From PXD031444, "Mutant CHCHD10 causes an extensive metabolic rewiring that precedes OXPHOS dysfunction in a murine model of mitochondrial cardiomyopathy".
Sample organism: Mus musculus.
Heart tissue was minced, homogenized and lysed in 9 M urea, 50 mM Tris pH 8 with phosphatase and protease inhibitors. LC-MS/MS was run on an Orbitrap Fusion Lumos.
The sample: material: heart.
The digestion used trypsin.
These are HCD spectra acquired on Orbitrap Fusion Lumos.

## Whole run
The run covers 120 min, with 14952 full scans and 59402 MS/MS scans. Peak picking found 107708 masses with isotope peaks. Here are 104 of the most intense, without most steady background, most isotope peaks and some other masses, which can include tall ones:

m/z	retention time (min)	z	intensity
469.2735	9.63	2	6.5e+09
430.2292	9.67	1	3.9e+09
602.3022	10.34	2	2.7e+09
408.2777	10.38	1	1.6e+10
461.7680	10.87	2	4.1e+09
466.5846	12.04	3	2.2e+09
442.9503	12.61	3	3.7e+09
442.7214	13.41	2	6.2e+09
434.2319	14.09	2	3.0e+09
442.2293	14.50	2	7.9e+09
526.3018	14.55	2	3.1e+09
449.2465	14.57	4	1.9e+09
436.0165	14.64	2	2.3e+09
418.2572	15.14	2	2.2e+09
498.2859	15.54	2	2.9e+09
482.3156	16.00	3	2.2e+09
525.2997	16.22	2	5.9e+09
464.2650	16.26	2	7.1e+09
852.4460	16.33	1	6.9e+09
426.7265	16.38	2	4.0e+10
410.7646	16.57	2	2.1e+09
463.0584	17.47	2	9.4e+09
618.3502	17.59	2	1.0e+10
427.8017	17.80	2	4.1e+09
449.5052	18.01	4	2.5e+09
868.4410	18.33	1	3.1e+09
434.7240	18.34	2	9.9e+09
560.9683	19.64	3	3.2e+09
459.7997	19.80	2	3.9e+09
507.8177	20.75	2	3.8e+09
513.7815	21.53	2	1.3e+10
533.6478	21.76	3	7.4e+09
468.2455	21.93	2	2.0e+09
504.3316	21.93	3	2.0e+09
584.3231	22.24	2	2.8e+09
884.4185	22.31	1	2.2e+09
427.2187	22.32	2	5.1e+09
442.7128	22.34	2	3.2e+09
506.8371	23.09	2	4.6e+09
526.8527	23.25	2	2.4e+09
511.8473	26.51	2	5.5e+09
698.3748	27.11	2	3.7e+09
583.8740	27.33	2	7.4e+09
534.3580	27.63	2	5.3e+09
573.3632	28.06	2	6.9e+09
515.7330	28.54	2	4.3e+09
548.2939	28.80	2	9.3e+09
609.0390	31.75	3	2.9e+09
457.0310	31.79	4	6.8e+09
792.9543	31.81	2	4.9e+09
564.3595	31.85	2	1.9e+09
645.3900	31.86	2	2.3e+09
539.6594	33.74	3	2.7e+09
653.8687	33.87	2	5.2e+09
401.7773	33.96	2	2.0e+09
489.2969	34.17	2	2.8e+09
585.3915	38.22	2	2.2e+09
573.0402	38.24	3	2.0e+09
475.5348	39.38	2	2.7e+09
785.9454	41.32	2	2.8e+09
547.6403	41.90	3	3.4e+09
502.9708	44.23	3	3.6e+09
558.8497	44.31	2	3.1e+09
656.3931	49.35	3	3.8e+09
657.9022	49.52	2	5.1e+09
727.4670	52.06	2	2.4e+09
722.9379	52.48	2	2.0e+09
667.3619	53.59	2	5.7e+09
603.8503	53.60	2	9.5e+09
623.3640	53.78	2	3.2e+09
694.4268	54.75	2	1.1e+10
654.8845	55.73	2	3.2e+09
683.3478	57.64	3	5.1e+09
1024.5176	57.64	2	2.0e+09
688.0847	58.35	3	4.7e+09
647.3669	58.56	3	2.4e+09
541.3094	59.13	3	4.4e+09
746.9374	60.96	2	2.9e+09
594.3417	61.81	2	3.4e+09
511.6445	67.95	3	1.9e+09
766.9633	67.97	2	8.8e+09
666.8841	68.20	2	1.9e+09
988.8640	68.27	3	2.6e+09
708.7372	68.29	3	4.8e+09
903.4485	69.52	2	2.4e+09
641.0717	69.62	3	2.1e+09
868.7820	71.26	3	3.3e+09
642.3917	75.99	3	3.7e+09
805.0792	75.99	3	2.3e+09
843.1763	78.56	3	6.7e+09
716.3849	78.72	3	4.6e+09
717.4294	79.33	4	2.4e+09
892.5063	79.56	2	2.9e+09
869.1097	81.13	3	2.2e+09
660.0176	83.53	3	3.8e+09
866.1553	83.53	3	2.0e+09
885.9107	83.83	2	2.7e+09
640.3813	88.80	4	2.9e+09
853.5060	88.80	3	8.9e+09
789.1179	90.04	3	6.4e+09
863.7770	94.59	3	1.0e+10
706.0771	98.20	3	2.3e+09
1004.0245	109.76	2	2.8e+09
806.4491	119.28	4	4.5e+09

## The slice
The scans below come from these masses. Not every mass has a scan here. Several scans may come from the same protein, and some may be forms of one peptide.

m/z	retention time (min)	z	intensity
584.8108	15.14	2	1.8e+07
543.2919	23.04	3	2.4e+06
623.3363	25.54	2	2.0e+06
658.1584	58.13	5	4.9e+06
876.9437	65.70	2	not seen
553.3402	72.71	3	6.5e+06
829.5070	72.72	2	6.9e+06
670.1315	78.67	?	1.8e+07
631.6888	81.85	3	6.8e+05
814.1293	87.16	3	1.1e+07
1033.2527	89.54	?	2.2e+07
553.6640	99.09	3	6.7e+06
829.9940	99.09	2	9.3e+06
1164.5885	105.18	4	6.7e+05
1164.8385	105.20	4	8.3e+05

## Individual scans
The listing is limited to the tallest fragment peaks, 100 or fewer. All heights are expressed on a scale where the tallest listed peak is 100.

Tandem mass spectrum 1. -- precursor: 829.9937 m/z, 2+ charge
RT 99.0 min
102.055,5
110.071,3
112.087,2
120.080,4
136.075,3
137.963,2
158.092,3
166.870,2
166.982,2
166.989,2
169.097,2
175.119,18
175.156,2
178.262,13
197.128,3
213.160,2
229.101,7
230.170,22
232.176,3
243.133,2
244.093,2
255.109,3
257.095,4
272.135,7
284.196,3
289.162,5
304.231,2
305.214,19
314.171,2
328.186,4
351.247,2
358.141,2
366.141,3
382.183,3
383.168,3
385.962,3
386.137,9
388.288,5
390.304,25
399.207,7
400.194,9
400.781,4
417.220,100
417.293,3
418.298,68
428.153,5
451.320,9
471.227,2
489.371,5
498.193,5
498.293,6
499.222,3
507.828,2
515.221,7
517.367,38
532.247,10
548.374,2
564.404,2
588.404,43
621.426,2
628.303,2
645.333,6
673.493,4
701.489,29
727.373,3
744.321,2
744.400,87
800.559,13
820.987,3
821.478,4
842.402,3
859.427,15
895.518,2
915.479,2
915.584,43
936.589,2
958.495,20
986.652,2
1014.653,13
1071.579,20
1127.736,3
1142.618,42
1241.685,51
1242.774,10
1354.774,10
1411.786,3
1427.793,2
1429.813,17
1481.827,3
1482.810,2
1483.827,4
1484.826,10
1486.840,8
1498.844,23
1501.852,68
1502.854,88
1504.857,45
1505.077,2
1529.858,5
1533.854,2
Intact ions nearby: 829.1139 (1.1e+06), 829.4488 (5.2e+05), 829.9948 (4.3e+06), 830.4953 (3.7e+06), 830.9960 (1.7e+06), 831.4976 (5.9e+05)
Proposed peptide: [TMTpro]-LVAIVDVIDQNR
P(correct): 0.99
Also possible: none
Fragment matches: 175.119 = y1, 289.162 = y2, 417.220 = y3, 532.247 = y4, 645.333 = y5, 744.400 = y6, 859.427 = y7, 958.495 = y8, 1071.579 = y9, 1142.618 = y10, 1241.685 = y11, 418.298 = b1, 517.367 = b2, 588.404 = b3, 701.489 = b4, 800.559 = b5, 915.584 = b6, 1014.653 = b7, 1127.736 = b8, 1242.774 = b9, 158.092 = y1-NH3, 272.135 = y2-NH3, 399.207 = y3-H2O, 400.194 = y3-NH3, 515.221 = y4-NH3, 628.303 = y5-NH3, 727.373 = y6-NH3, 842.402 = y7-NH3, 390.304 = a1, 489.371 = a2, 673.493 = a4, 986.652 = a7, 820.987 = precursor-H2O 2+, 821.478 = precursor-NH3 2+, 213.160 = internal IV, 244.093 = internal DQ, 284.196 = internal VAI, 314.171 = internal VDV, 328.186 = internal IVD, 112.087 = Imm-R-NH3, 305.214 = intact tag

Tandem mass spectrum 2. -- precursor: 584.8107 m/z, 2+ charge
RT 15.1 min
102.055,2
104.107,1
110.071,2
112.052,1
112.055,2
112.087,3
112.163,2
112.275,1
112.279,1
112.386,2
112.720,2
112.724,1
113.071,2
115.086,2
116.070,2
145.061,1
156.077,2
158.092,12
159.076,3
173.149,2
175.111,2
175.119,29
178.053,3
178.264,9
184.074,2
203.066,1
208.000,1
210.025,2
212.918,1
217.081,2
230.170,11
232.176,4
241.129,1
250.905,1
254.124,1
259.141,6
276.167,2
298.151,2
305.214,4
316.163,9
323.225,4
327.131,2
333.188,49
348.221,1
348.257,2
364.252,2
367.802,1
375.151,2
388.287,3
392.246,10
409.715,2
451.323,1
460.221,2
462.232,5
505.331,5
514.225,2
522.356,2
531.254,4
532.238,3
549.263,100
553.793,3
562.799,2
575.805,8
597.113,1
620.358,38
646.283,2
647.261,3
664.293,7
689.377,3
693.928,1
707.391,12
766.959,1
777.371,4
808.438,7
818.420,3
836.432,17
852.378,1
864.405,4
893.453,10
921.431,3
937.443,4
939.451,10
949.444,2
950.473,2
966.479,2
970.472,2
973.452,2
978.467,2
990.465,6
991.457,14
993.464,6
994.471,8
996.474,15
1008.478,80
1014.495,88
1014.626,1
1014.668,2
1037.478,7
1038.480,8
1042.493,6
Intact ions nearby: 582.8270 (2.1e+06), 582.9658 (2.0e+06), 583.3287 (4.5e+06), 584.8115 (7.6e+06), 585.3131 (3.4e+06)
Proposed peptide: [TMTpro]-SLDSEGTR
P(correct): 0.99
Also possible: none
Fragment matches: 175.119 = y1, 276.167 = y2, 333.188 = y3, 462.232 = y4, 549.263 = y5, 664.293 = y6, 777.371 = y7, 392.246 = b1, 505.331 = b2, 620.358 = b3, 707.391 = b4, 836.432 = b5, 893.453 = b6, 158.092 = y1-NH3, 259.141 = y2-NH3, 316.163 = y3-NH3, 531.254 = y5-H2O, 532.238 = y5-NH3, 646.283 = y6-H2O, 647.261 = y6-NH3, 689.377 = b4-H2O, 818.420 = b5-H2O, 364.252 = a1, 808.438 = a5, 575.805 = precursor-H2O 2+, 159.076 = internal GT, 203.066 = internal DS, 217.081 = internal SE, 375.151 = internal SEGT, 102.055 = Imm-E, 112.087 = Imm-R-NH3, 305.214 = intact tag

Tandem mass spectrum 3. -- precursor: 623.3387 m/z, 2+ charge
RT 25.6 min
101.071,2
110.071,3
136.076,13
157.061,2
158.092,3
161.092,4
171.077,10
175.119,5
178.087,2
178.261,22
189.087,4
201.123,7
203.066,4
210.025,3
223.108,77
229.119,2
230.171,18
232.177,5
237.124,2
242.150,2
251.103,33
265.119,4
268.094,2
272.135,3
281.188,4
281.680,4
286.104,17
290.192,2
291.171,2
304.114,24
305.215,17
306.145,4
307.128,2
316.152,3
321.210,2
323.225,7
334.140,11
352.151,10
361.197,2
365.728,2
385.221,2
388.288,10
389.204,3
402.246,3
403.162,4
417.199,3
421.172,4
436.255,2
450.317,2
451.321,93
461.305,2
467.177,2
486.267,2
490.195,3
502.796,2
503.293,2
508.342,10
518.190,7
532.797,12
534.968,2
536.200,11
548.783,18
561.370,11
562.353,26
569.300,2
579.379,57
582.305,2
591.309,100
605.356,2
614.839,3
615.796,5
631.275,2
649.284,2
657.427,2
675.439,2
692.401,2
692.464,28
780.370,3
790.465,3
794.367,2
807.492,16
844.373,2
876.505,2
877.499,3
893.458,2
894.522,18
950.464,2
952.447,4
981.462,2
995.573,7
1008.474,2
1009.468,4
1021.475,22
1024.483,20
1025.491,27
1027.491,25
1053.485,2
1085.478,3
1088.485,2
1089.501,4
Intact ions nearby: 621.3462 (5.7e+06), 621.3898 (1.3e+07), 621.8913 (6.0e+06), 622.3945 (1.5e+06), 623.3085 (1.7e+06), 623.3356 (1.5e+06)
Proposed peptide: SYTSDLQK[TMTpro]
P(correct): 0.99
Also possible: none
Fragment matches: 451.321 = y1, 579.379 = y2, 692.464 = y3, 807.492 = y4, 894.522 = y5, 995.573 = y6, 251.103 = b2, 352.151 = b3, 561.370 = y2-H2O, 562.353 = y2-NH3, 675.439 = y3-NH3, 790.465 = y4-NH3, 876.505 = y5-H2O, 877.499 = y5-NH3, 334.140 = b3-H2O, 421.172 = b4-H2O, 536.200 = b5-H2O, 649.284 = b6-H2O, 223.108 = a2, 161.092 = internal TS-CO, 171.077 = internal TS-H2O, 189.087 = internal TS, 201.123 = internal DL-CO, 203.066 = internal SD, 229.119 = internal DL, 237.124 = internal YT-CO, 242.150 = internal LQ, 265.119 = internal YT, 286.104 = internal TSD-H2O, 304.114 = internal TSD, 316.152 = internal SDL, 417.199 = internal TSDL, 467.177 = internal YTSD, 101.071 = Imm-Q, 136.076 = Imm-Y, 305.215 = intact tag

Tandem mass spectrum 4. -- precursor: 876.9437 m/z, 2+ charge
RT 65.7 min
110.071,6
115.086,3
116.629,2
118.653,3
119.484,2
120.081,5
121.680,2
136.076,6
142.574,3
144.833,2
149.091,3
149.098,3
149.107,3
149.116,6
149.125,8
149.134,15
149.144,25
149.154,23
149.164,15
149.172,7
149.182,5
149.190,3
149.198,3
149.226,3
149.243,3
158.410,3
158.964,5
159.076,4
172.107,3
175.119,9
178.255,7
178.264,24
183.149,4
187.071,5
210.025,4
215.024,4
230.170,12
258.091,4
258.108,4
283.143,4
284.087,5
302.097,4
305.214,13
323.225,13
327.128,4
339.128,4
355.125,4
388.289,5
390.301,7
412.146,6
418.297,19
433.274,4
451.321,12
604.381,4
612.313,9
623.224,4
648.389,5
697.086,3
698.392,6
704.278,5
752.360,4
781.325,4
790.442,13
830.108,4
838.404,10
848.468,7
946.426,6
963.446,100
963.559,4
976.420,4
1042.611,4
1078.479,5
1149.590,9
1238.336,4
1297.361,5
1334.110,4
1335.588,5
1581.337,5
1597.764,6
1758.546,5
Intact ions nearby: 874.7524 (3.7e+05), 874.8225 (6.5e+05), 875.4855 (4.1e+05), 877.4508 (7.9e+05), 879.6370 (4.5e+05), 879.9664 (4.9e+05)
Proposed peptide: [TMTpro]-LWADPGAQAC[Carbamidomethyl]FGR
P(correct): 0.55
Also possible: none
Fragment matches: 175.119 = y1, 963.446 = y9, 1078.479 = y10, 1335.588 = y12, 418.297 = b1, 604.381 = b2, 790.442 = b4, 946.426 = y9-NH3, 390.301 = a1, 120.081 = Imm-F, 305.214 = intact tag

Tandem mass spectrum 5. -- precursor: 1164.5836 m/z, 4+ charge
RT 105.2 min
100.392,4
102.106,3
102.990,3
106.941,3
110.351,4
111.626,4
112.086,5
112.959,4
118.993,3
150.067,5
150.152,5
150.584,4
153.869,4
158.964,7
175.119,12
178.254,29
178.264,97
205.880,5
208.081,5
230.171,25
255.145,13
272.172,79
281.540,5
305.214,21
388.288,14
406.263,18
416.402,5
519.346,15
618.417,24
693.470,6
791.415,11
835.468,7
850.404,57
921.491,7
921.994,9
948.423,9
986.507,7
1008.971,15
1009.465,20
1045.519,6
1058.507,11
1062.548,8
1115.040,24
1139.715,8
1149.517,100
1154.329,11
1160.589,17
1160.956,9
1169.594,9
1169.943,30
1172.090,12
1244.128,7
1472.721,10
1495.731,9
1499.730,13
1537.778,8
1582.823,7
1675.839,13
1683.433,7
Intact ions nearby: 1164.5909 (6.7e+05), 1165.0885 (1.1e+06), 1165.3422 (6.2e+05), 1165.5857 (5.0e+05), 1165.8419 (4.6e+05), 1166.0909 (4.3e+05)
Proposed peptide: [TMTpro]-TLVGC[Carbamidomethyl]FLC[Carbamidomethyl]TDRDC[Carbamidomethyl]NVILGSAQEFLK[TMTpro]PSDSFSAGEPR
P(correct): 0.90
Also possible: none
Fragment matches: 175.119 = y1, 272.172 = y2, 850.404 = y8, 1149.517 = y11, 791.415 = y12 2+, 921.491 = y14 2+, 406.263 = b1, 519.346 = b2, 618.417 = b3, 835.468 = b5, 1008.971 = b14 2+, 1058.507 = b15 2+, 1115.040 = b16 2+, 1537.778 = b24 2+, 1169.594 = b25 3+, 255.145 = y2-NH3, 1472.721 = b23-NH3 2+, 112.086 = Imm-R-NH3, 305.214 = intact tag, 921.994 = y14 2+ isotope, 1009.465 = b14 2+ isotope

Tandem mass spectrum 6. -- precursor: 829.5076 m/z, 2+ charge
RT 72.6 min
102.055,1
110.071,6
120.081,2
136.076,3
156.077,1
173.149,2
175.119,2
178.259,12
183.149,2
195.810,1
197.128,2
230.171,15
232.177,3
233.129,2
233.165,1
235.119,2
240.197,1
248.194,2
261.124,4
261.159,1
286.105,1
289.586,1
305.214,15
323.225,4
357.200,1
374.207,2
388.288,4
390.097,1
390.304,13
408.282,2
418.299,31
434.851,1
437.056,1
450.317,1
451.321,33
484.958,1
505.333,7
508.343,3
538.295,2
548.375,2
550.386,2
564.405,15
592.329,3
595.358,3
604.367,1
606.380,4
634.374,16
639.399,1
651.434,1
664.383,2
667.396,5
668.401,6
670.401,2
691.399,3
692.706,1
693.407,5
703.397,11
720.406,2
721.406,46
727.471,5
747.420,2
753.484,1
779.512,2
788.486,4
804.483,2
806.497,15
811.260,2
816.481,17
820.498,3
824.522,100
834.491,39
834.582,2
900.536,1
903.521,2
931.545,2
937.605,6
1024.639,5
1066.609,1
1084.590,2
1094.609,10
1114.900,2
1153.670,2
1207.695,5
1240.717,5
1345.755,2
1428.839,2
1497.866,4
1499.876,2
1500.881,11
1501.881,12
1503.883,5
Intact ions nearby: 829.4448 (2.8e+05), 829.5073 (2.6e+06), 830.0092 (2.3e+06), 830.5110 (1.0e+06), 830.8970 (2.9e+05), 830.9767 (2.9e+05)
Proposed peptide: [TMTpro]-ISESIPYLK[TMTpro]
P(correct): 0.99
Also possible: none
Fragment matches: 451.321 = y1, 564.405 = y2, 727.471 = y3, 824.522 = y4, 937.605 = y5, 1024.639 = y6, 1240.717 = y8, 418.299 = b1, 505.333 = b2, 634.374 = b3, 721.406 = b4, 834.491 = b5, 931.545 = b6, 1094.609 = b7, 1207.695 = b8, 703.397 = b4-H2O, 816.481 = b5-H2O, 390.304 = a1, 606.380 = a3, 693.407 = a4, 806.497 = a5, 1066.609 = a7, 820.498 = precursor-H2O 2+, 233.129 = internal PY-CO, 261.124 = internal PY, 374.207 = internal IPY, 102.055 = Imm-E, 136.076 = Imm-Y, 305.214 = intact tag

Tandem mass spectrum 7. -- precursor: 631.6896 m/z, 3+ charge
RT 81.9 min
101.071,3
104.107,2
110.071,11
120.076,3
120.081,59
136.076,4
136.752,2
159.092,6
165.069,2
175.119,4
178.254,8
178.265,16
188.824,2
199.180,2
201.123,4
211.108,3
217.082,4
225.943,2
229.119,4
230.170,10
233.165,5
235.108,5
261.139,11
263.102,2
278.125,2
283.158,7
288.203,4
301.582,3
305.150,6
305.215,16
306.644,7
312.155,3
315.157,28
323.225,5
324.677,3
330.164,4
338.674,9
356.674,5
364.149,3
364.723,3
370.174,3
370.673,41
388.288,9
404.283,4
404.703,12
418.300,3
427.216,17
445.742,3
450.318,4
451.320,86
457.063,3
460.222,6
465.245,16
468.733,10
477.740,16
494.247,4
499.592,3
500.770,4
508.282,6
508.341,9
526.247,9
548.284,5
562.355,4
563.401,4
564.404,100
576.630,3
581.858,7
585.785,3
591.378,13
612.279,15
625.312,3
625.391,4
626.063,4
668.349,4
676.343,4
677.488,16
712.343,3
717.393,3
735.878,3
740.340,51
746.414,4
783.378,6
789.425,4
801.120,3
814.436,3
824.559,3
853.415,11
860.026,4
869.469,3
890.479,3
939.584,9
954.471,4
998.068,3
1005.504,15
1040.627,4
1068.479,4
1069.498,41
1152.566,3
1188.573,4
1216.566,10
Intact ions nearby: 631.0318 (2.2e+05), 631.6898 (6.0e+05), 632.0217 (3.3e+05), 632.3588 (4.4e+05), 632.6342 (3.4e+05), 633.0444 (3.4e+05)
Proposed peptide: [TMTpro]-C[Carbamidomethyl]M[Oxidation]QLTDFILK[TMTpro]
P(correct): 0.99
Also possible: none
Fragment matches: 451.320 = y1, 564.404 = y2, 677.488 = y3, 824.559 = y4, 939.584 = y5, 1040.627 = y6, 465.245 = b1, 612.279 = b2, 740.340 = b3, 954.471 = b5, 1069.498 = b6, 1216.566 = b7, 548.284 = b2-CH4SO, 676.343 = b3-CH4SO, 789.425 = b4-CH4SO, 1005.504 = b6-CH4SO, 1152.566 = b7-CH4SO, 712.343 = a3, 1188.573 = a7, 217.082 = internal TD, 235.108 = internal DF-CO, 263.102 = internal DF, 312.155 = internal LTD-H2O, 330.164 = internal LTD, 364.149 = internal TDF, 101.071 = Imm-Q, 120.081 = Imm-F, 305.215 = intact tag

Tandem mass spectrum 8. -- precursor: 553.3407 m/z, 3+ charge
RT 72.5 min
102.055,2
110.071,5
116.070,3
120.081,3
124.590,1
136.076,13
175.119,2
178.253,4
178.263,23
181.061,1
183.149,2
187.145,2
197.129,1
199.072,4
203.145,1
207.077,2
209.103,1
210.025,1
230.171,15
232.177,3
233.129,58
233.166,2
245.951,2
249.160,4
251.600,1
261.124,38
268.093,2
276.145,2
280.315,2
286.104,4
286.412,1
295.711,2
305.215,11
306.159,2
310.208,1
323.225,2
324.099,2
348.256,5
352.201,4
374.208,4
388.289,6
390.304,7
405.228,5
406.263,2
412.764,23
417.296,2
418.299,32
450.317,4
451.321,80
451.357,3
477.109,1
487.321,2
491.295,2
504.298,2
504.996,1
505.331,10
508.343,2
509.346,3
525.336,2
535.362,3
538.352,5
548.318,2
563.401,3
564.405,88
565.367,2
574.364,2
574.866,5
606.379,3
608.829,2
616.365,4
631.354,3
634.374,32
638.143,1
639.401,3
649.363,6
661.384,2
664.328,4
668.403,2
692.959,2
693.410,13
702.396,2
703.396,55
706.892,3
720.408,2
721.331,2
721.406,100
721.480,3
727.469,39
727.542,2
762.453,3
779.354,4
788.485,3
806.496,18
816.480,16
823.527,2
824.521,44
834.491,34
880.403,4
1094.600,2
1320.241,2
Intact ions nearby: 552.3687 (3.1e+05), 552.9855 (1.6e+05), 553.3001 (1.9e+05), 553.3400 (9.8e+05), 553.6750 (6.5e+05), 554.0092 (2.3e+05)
The same neutral mass as scan 6, in a different charge state and at about the same time. Recurring here: that scan's b3, b4, b5, b7, y1, y2, y3 and y4.
Proposed peptide: [TMTpro]-ISESIPYLK[TMTpro]
P(correct): 0.99
Also possible: none
Fragment matches: 451.321 = y1, 564.405 = y2, 727.469 = y3, 824.521 = y4, 412.764 = y4 2+, 418.299 = b1, 505.331 = b2, 634.374 = b3, 721.406 = b4, 834.491 = b5, 1094.600 = b7, 487.321 = b2-H2O, 616.365 = b3-H2O, 703.396 = b4-H2O, 816.480 = b5-H2O, 390.304 = a1, 606.379 = a3, 693.410 = a4, 806.496 = a5, 233.129 = internal PY-CO, 261.124 = internal PY, 374.208 = internal IPY, 102.055 = Imm-E, 136.076 = Imm-Y, 305.215 = intact tag

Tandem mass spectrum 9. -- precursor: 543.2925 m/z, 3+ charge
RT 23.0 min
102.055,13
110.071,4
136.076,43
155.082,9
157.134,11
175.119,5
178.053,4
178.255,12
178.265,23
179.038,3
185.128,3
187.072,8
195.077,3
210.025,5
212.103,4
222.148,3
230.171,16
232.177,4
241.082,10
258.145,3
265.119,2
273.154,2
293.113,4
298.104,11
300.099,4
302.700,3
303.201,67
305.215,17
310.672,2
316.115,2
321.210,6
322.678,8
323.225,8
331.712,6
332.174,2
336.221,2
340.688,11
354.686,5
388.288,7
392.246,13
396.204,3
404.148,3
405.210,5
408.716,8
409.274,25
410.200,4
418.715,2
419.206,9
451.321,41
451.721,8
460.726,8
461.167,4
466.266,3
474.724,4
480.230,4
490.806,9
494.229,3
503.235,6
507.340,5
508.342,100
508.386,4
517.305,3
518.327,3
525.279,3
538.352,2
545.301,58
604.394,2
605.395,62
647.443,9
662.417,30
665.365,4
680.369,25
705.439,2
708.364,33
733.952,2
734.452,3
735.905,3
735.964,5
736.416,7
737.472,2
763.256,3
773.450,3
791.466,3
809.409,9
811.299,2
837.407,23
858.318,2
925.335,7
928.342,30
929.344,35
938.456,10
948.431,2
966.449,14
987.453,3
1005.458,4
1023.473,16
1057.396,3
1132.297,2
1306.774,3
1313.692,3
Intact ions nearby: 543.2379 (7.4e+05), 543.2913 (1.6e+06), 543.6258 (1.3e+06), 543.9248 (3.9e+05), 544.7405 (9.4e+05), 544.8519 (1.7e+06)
Proposed peptide: [TMTpro]-SH[Oxidation]YEEGPGK[TMTpro]
P(correct): 0.90
Also possible: none
Fragment matches: 451.321 = y1, 508.342 = y2, 605.395 = y3, 303.201 = y3 2+, 662.417 = y4, 331.712 = y4 2+, 791.466 = y5, 392.246 = b1, 545.301 = b2, 273.154 = b2 2+, 708.364 = b3, 354.686 = b3 2+, 837.407 = b4, 419.206 = b4 2+, 966.449 = b5, 1023.473 = b6, 773.450 = y5-H2O, 410.200 = b4-H2O 2+, 948.431 = b5-H2O, 474.724 = b5-H2O 2+, 1005.458 = b6-H2O, 503.235 = b6-H2O 2+, 517.305 = a2, 680.369 = a3, 809.409 = a4, 938.456 = a5, 155.082 = internal GP, 187.072 = internal EG, 212.103 = internal GPG, 265.119 = internal YE-CO, 293.113 = internal YE, 298.104 = internal EEG-H2O, 316.115 = internal EEG, 102.055 = Imm-E, 110.071 = Imm-H, 136.076 = Imm-Y, 305.215 = intact tag

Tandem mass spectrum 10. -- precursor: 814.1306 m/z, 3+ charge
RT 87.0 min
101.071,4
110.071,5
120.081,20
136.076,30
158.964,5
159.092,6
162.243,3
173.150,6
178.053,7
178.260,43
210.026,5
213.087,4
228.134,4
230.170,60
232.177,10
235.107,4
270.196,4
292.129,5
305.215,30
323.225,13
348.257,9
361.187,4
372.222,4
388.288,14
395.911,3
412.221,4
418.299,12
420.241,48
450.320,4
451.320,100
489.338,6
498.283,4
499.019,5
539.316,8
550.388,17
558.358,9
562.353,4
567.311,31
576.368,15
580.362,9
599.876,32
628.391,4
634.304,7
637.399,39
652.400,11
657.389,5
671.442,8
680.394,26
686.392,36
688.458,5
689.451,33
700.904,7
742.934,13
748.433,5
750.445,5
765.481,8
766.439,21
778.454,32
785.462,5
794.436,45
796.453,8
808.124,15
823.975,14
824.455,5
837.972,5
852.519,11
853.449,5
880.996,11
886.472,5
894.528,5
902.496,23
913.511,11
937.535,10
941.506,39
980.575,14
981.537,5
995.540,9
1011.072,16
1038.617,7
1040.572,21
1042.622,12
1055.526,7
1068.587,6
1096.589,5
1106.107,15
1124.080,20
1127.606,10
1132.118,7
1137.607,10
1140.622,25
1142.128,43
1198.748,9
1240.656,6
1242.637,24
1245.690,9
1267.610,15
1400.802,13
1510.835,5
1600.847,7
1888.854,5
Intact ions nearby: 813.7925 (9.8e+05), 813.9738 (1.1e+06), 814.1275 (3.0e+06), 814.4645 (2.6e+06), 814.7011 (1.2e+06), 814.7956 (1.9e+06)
Proposed peptide: [TMTpro]-DFINFVSDK[TMTpro]EWK[TMTpro]
P(correct): 0.99
Also possible: none
Fragment matches: 451.320 = y1, 637.399 = y2, 766.439 = y3, 1198.748 = y4, 599.876 = y4 2+, 657.389 = y5 2+, 1400.802 = y6, 700.904 = y6 2+, 750.445 = y7 2+, 823.975 = y8 2+, 880.996 = y9 2+, 937.535 = y10 2+, 1011.072 = y11 2+, 420.241 = b1, 567.311 = b2, 680.394 = b3, 794.436 = b4, 941.506 = b5, 1040.572 = b6, 1127.606 = b7, 1242.637 = b8, 837.972 = b9 2+, 902.496 = b10 2+, 995.540 = b11 2+, 748.433 = y3-H2O, 539.316 = a2, 652.400 = a3, 913.511 = a5, 808.124 = precursor-H2O 3+, 228.134 = internal IN, 361.187 = internal NFV, 562.353 = internal K[TMTpro]E, 120.081 = Imm-F, 159.092 = Imm-W, 305.215 = intact tag

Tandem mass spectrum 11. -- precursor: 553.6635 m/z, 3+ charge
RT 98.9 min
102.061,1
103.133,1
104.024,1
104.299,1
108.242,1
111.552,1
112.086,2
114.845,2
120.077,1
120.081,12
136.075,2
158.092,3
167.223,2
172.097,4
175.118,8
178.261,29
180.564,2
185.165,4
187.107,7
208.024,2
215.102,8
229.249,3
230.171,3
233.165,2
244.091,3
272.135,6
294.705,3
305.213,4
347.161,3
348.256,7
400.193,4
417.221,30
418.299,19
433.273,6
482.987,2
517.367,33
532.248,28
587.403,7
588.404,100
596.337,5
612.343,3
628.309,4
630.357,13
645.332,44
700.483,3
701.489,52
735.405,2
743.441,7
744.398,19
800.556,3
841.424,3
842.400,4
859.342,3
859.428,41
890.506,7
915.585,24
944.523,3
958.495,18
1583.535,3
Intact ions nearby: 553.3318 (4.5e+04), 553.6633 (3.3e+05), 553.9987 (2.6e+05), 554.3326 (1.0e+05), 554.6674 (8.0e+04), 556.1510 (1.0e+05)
Same neutral mass as scan 1, at another charge and at about the same time. The peaks in common include scan 1's b6, y1, y3, y4, y5, y6, y7 and y8.
Proposed peptide: [TMTpro]-LVAIVDVIDQNR
P(correct): 0.99
Also possible: none
Fragment matches: 175.118 = y1, 417.221 = y3, 532.248 = y4, 645.332 = y5, 744.398 = y6, 859.428 = y7, 958.495 = y8, 418.299 = b1, 517.367 = b2, 588.404 = b3, 701.489 = b4, 800.556 = b5, 915.585 = b6, 158.092 = y1-NH3, 272.135 = y2-NH3, 400.193 = y3-NH3, 628.309 = y5-NH3, 841.424 = y7-H2O, 842.400 = y7-NH3, 612.343 = y11-H2O 2+, 187.107 = internal VD-CO, 215.102 = internal VD, 244.091 = internal DQ, 112.086 = Imm-R-NH3, 305.213 = intact tag

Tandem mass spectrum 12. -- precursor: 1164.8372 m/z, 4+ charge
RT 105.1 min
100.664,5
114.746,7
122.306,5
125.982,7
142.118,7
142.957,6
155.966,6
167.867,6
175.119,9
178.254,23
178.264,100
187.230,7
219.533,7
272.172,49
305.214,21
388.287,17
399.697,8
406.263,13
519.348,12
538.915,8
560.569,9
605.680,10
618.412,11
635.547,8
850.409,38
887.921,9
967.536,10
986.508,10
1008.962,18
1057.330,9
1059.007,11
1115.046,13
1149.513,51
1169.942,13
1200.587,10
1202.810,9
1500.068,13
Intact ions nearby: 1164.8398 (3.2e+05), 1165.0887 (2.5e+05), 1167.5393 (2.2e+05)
Proposed peptide: [TMTpro]-TLVGC[Carbamidomethyl]FLC[Carbamidomethyl]TDRDC[Carbamidomethyl]NVILGSAQEFLK[TMTpro]PSDSFSAGEPR selected as M+1
P(correct): 0.85
Also possible: none
Fragment matches: 175.119 = y1, 272.172 = y2, 850.409 = y8, 1149.513 = y11, 406.263 = b1, 519.348 = b2, 618.412 = b3, 1008.962 = b14 2+, 1115.046 = b16 2+, 305.214 = intact tag

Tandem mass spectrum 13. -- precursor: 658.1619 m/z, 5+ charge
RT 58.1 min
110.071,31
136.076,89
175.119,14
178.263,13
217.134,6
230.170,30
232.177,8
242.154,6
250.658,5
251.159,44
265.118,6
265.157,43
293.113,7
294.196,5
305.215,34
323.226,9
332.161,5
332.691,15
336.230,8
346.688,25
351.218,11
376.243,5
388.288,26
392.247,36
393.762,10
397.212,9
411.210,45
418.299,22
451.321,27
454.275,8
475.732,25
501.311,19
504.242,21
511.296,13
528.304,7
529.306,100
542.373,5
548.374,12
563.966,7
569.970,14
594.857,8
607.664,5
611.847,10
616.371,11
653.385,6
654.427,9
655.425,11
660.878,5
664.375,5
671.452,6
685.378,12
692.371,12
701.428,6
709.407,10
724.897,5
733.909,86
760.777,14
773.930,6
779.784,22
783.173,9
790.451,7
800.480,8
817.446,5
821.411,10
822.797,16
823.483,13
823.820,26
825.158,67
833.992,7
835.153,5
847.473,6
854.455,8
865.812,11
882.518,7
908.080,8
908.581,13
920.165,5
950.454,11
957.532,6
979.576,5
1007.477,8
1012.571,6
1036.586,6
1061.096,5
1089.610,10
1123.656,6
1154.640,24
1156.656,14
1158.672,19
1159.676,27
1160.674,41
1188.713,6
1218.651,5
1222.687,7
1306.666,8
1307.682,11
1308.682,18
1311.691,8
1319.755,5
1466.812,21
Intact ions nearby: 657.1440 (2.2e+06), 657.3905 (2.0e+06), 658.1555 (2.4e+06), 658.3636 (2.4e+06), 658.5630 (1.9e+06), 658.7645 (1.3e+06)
Proposed peptide: [TMTpro]-SHYEEGPGK[TMTpro]NLPFSVENK[TMTpro]WR
P(correct): 0.99
Also possible: none
Fragment matches: 175.119 = y1, 454.275 = y4 2+, 1036.586 = y5, 1222.687 = y7, 611.847 = y7 2+, 685.378 = y8 2+, 1466.812 = y9, 733.909 = y9 2+, 790.451 = y10 2+, 847.473 = y11 2+, 760.777 = y14 3+, 779.784 = y15 3+, 822.797 = y16 3+, 865.812 = y17 3+, 920.165 = y18 3+, 392.247 = b1, 529.306 = b2, 265.157 = b2 2+, 692.371 = b3, 346.688 = b3 2+, 821.411 = b4, 411.210 = b4 2+, 950.454 = b5, 475.732 = b5 2+, 1007.477 = b6, 504.242 = b6 2+, 854.455 = b10 2+, 569.970 = b10 3+, 607.664 = b11 3+, 724.897 = y9-H2O 2+, 511.296 = b2-H2O, 501.311 = a2, 664.375 = a3, 265.118 = internal YE-CO, 293.113 = internal YE, 332.161 = internal PFS, 701.428 = internal PGK[TMTpro]N, 110.071 = Imm-H, 136.076 = Imm-Y, 305.215 = intact tag

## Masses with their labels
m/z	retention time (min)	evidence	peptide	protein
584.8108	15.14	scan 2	[TMTpro]-SLDSEGTR	Lmo7
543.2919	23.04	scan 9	[TMTpro]-SH[Oxidation]YEEGPGK[TMTpro]	Cox7c
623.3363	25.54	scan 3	SYTSDLQK[TMTpro]	Lmo7
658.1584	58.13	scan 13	[TMTpro]-SHYEEGPGK[TMTpro]NLPFSVENK[TMTpro]WR	Cox7c
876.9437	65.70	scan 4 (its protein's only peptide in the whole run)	[TMTpro]-LWADPGAQAC[Carbamidomethyl]FGR (uncertain)	Gnaz, if the peptide is right (rests on one peptide)
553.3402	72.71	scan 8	[TMTpro]-ISESIPYLK[TMTpro]	Asph
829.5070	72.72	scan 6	[TMTpro]-ISESIPYLK[TMTpro]	Asph
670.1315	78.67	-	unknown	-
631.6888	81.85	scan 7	[TMTpro]-C[Carbamidomethyl]M[Oxidation]QLTDFILK[TMTpro]	Rpl14
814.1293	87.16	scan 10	[TMTpro]-DFINFVSDK[TMTpro]EWK[TMTpro]	Tmx1
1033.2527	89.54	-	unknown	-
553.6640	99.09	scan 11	[TMTpro]-LVAIVDVIDQNR	Rpl14
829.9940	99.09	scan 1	[TMTpro]-LVAIVDVIDQNR	Rpl14
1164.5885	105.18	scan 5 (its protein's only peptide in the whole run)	[TMTpro]-TLVGC[Carbamidomethyl]FLC[Carbamidomethyl]TDRDC[Carbamidomethyl]NVILGSAQEFLK[TMTpro]PSDSFSAGEPR	Naa38 (rests on one peptide)
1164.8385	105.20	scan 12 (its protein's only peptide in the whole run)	[TMTpro]-TLVGC[Carbamidomethyl]FLC[Carbamidomethyl]TDRDC[Carbamidomethyl]NVILGSAQEFLK[TMTpro]PSDSFSAGEPR selected as M+1	Naa38 (rests on one peptide)

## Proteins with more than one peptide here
- Scans 1, 7 and 11: 2 peptides of Large ribosomal subunit protein eL14 (Rpl14, Q9CR57). These scans cover residues 24-35 and 54-63 of its 217 residues.
- Scans 2 and 3: 2 peptides of LIM domain only 7 (Lmo7, A0AAQ4VMW3). These scans cover residues 699-706 and 1317-1324 of its 1713 residues.
- Scans 9 and 13: 2 peptides of Cytochrome c oxidase subunit 7C, mitochondrial (Cox7c, P17665). These scans cover residues 17-36 of its 63 residues.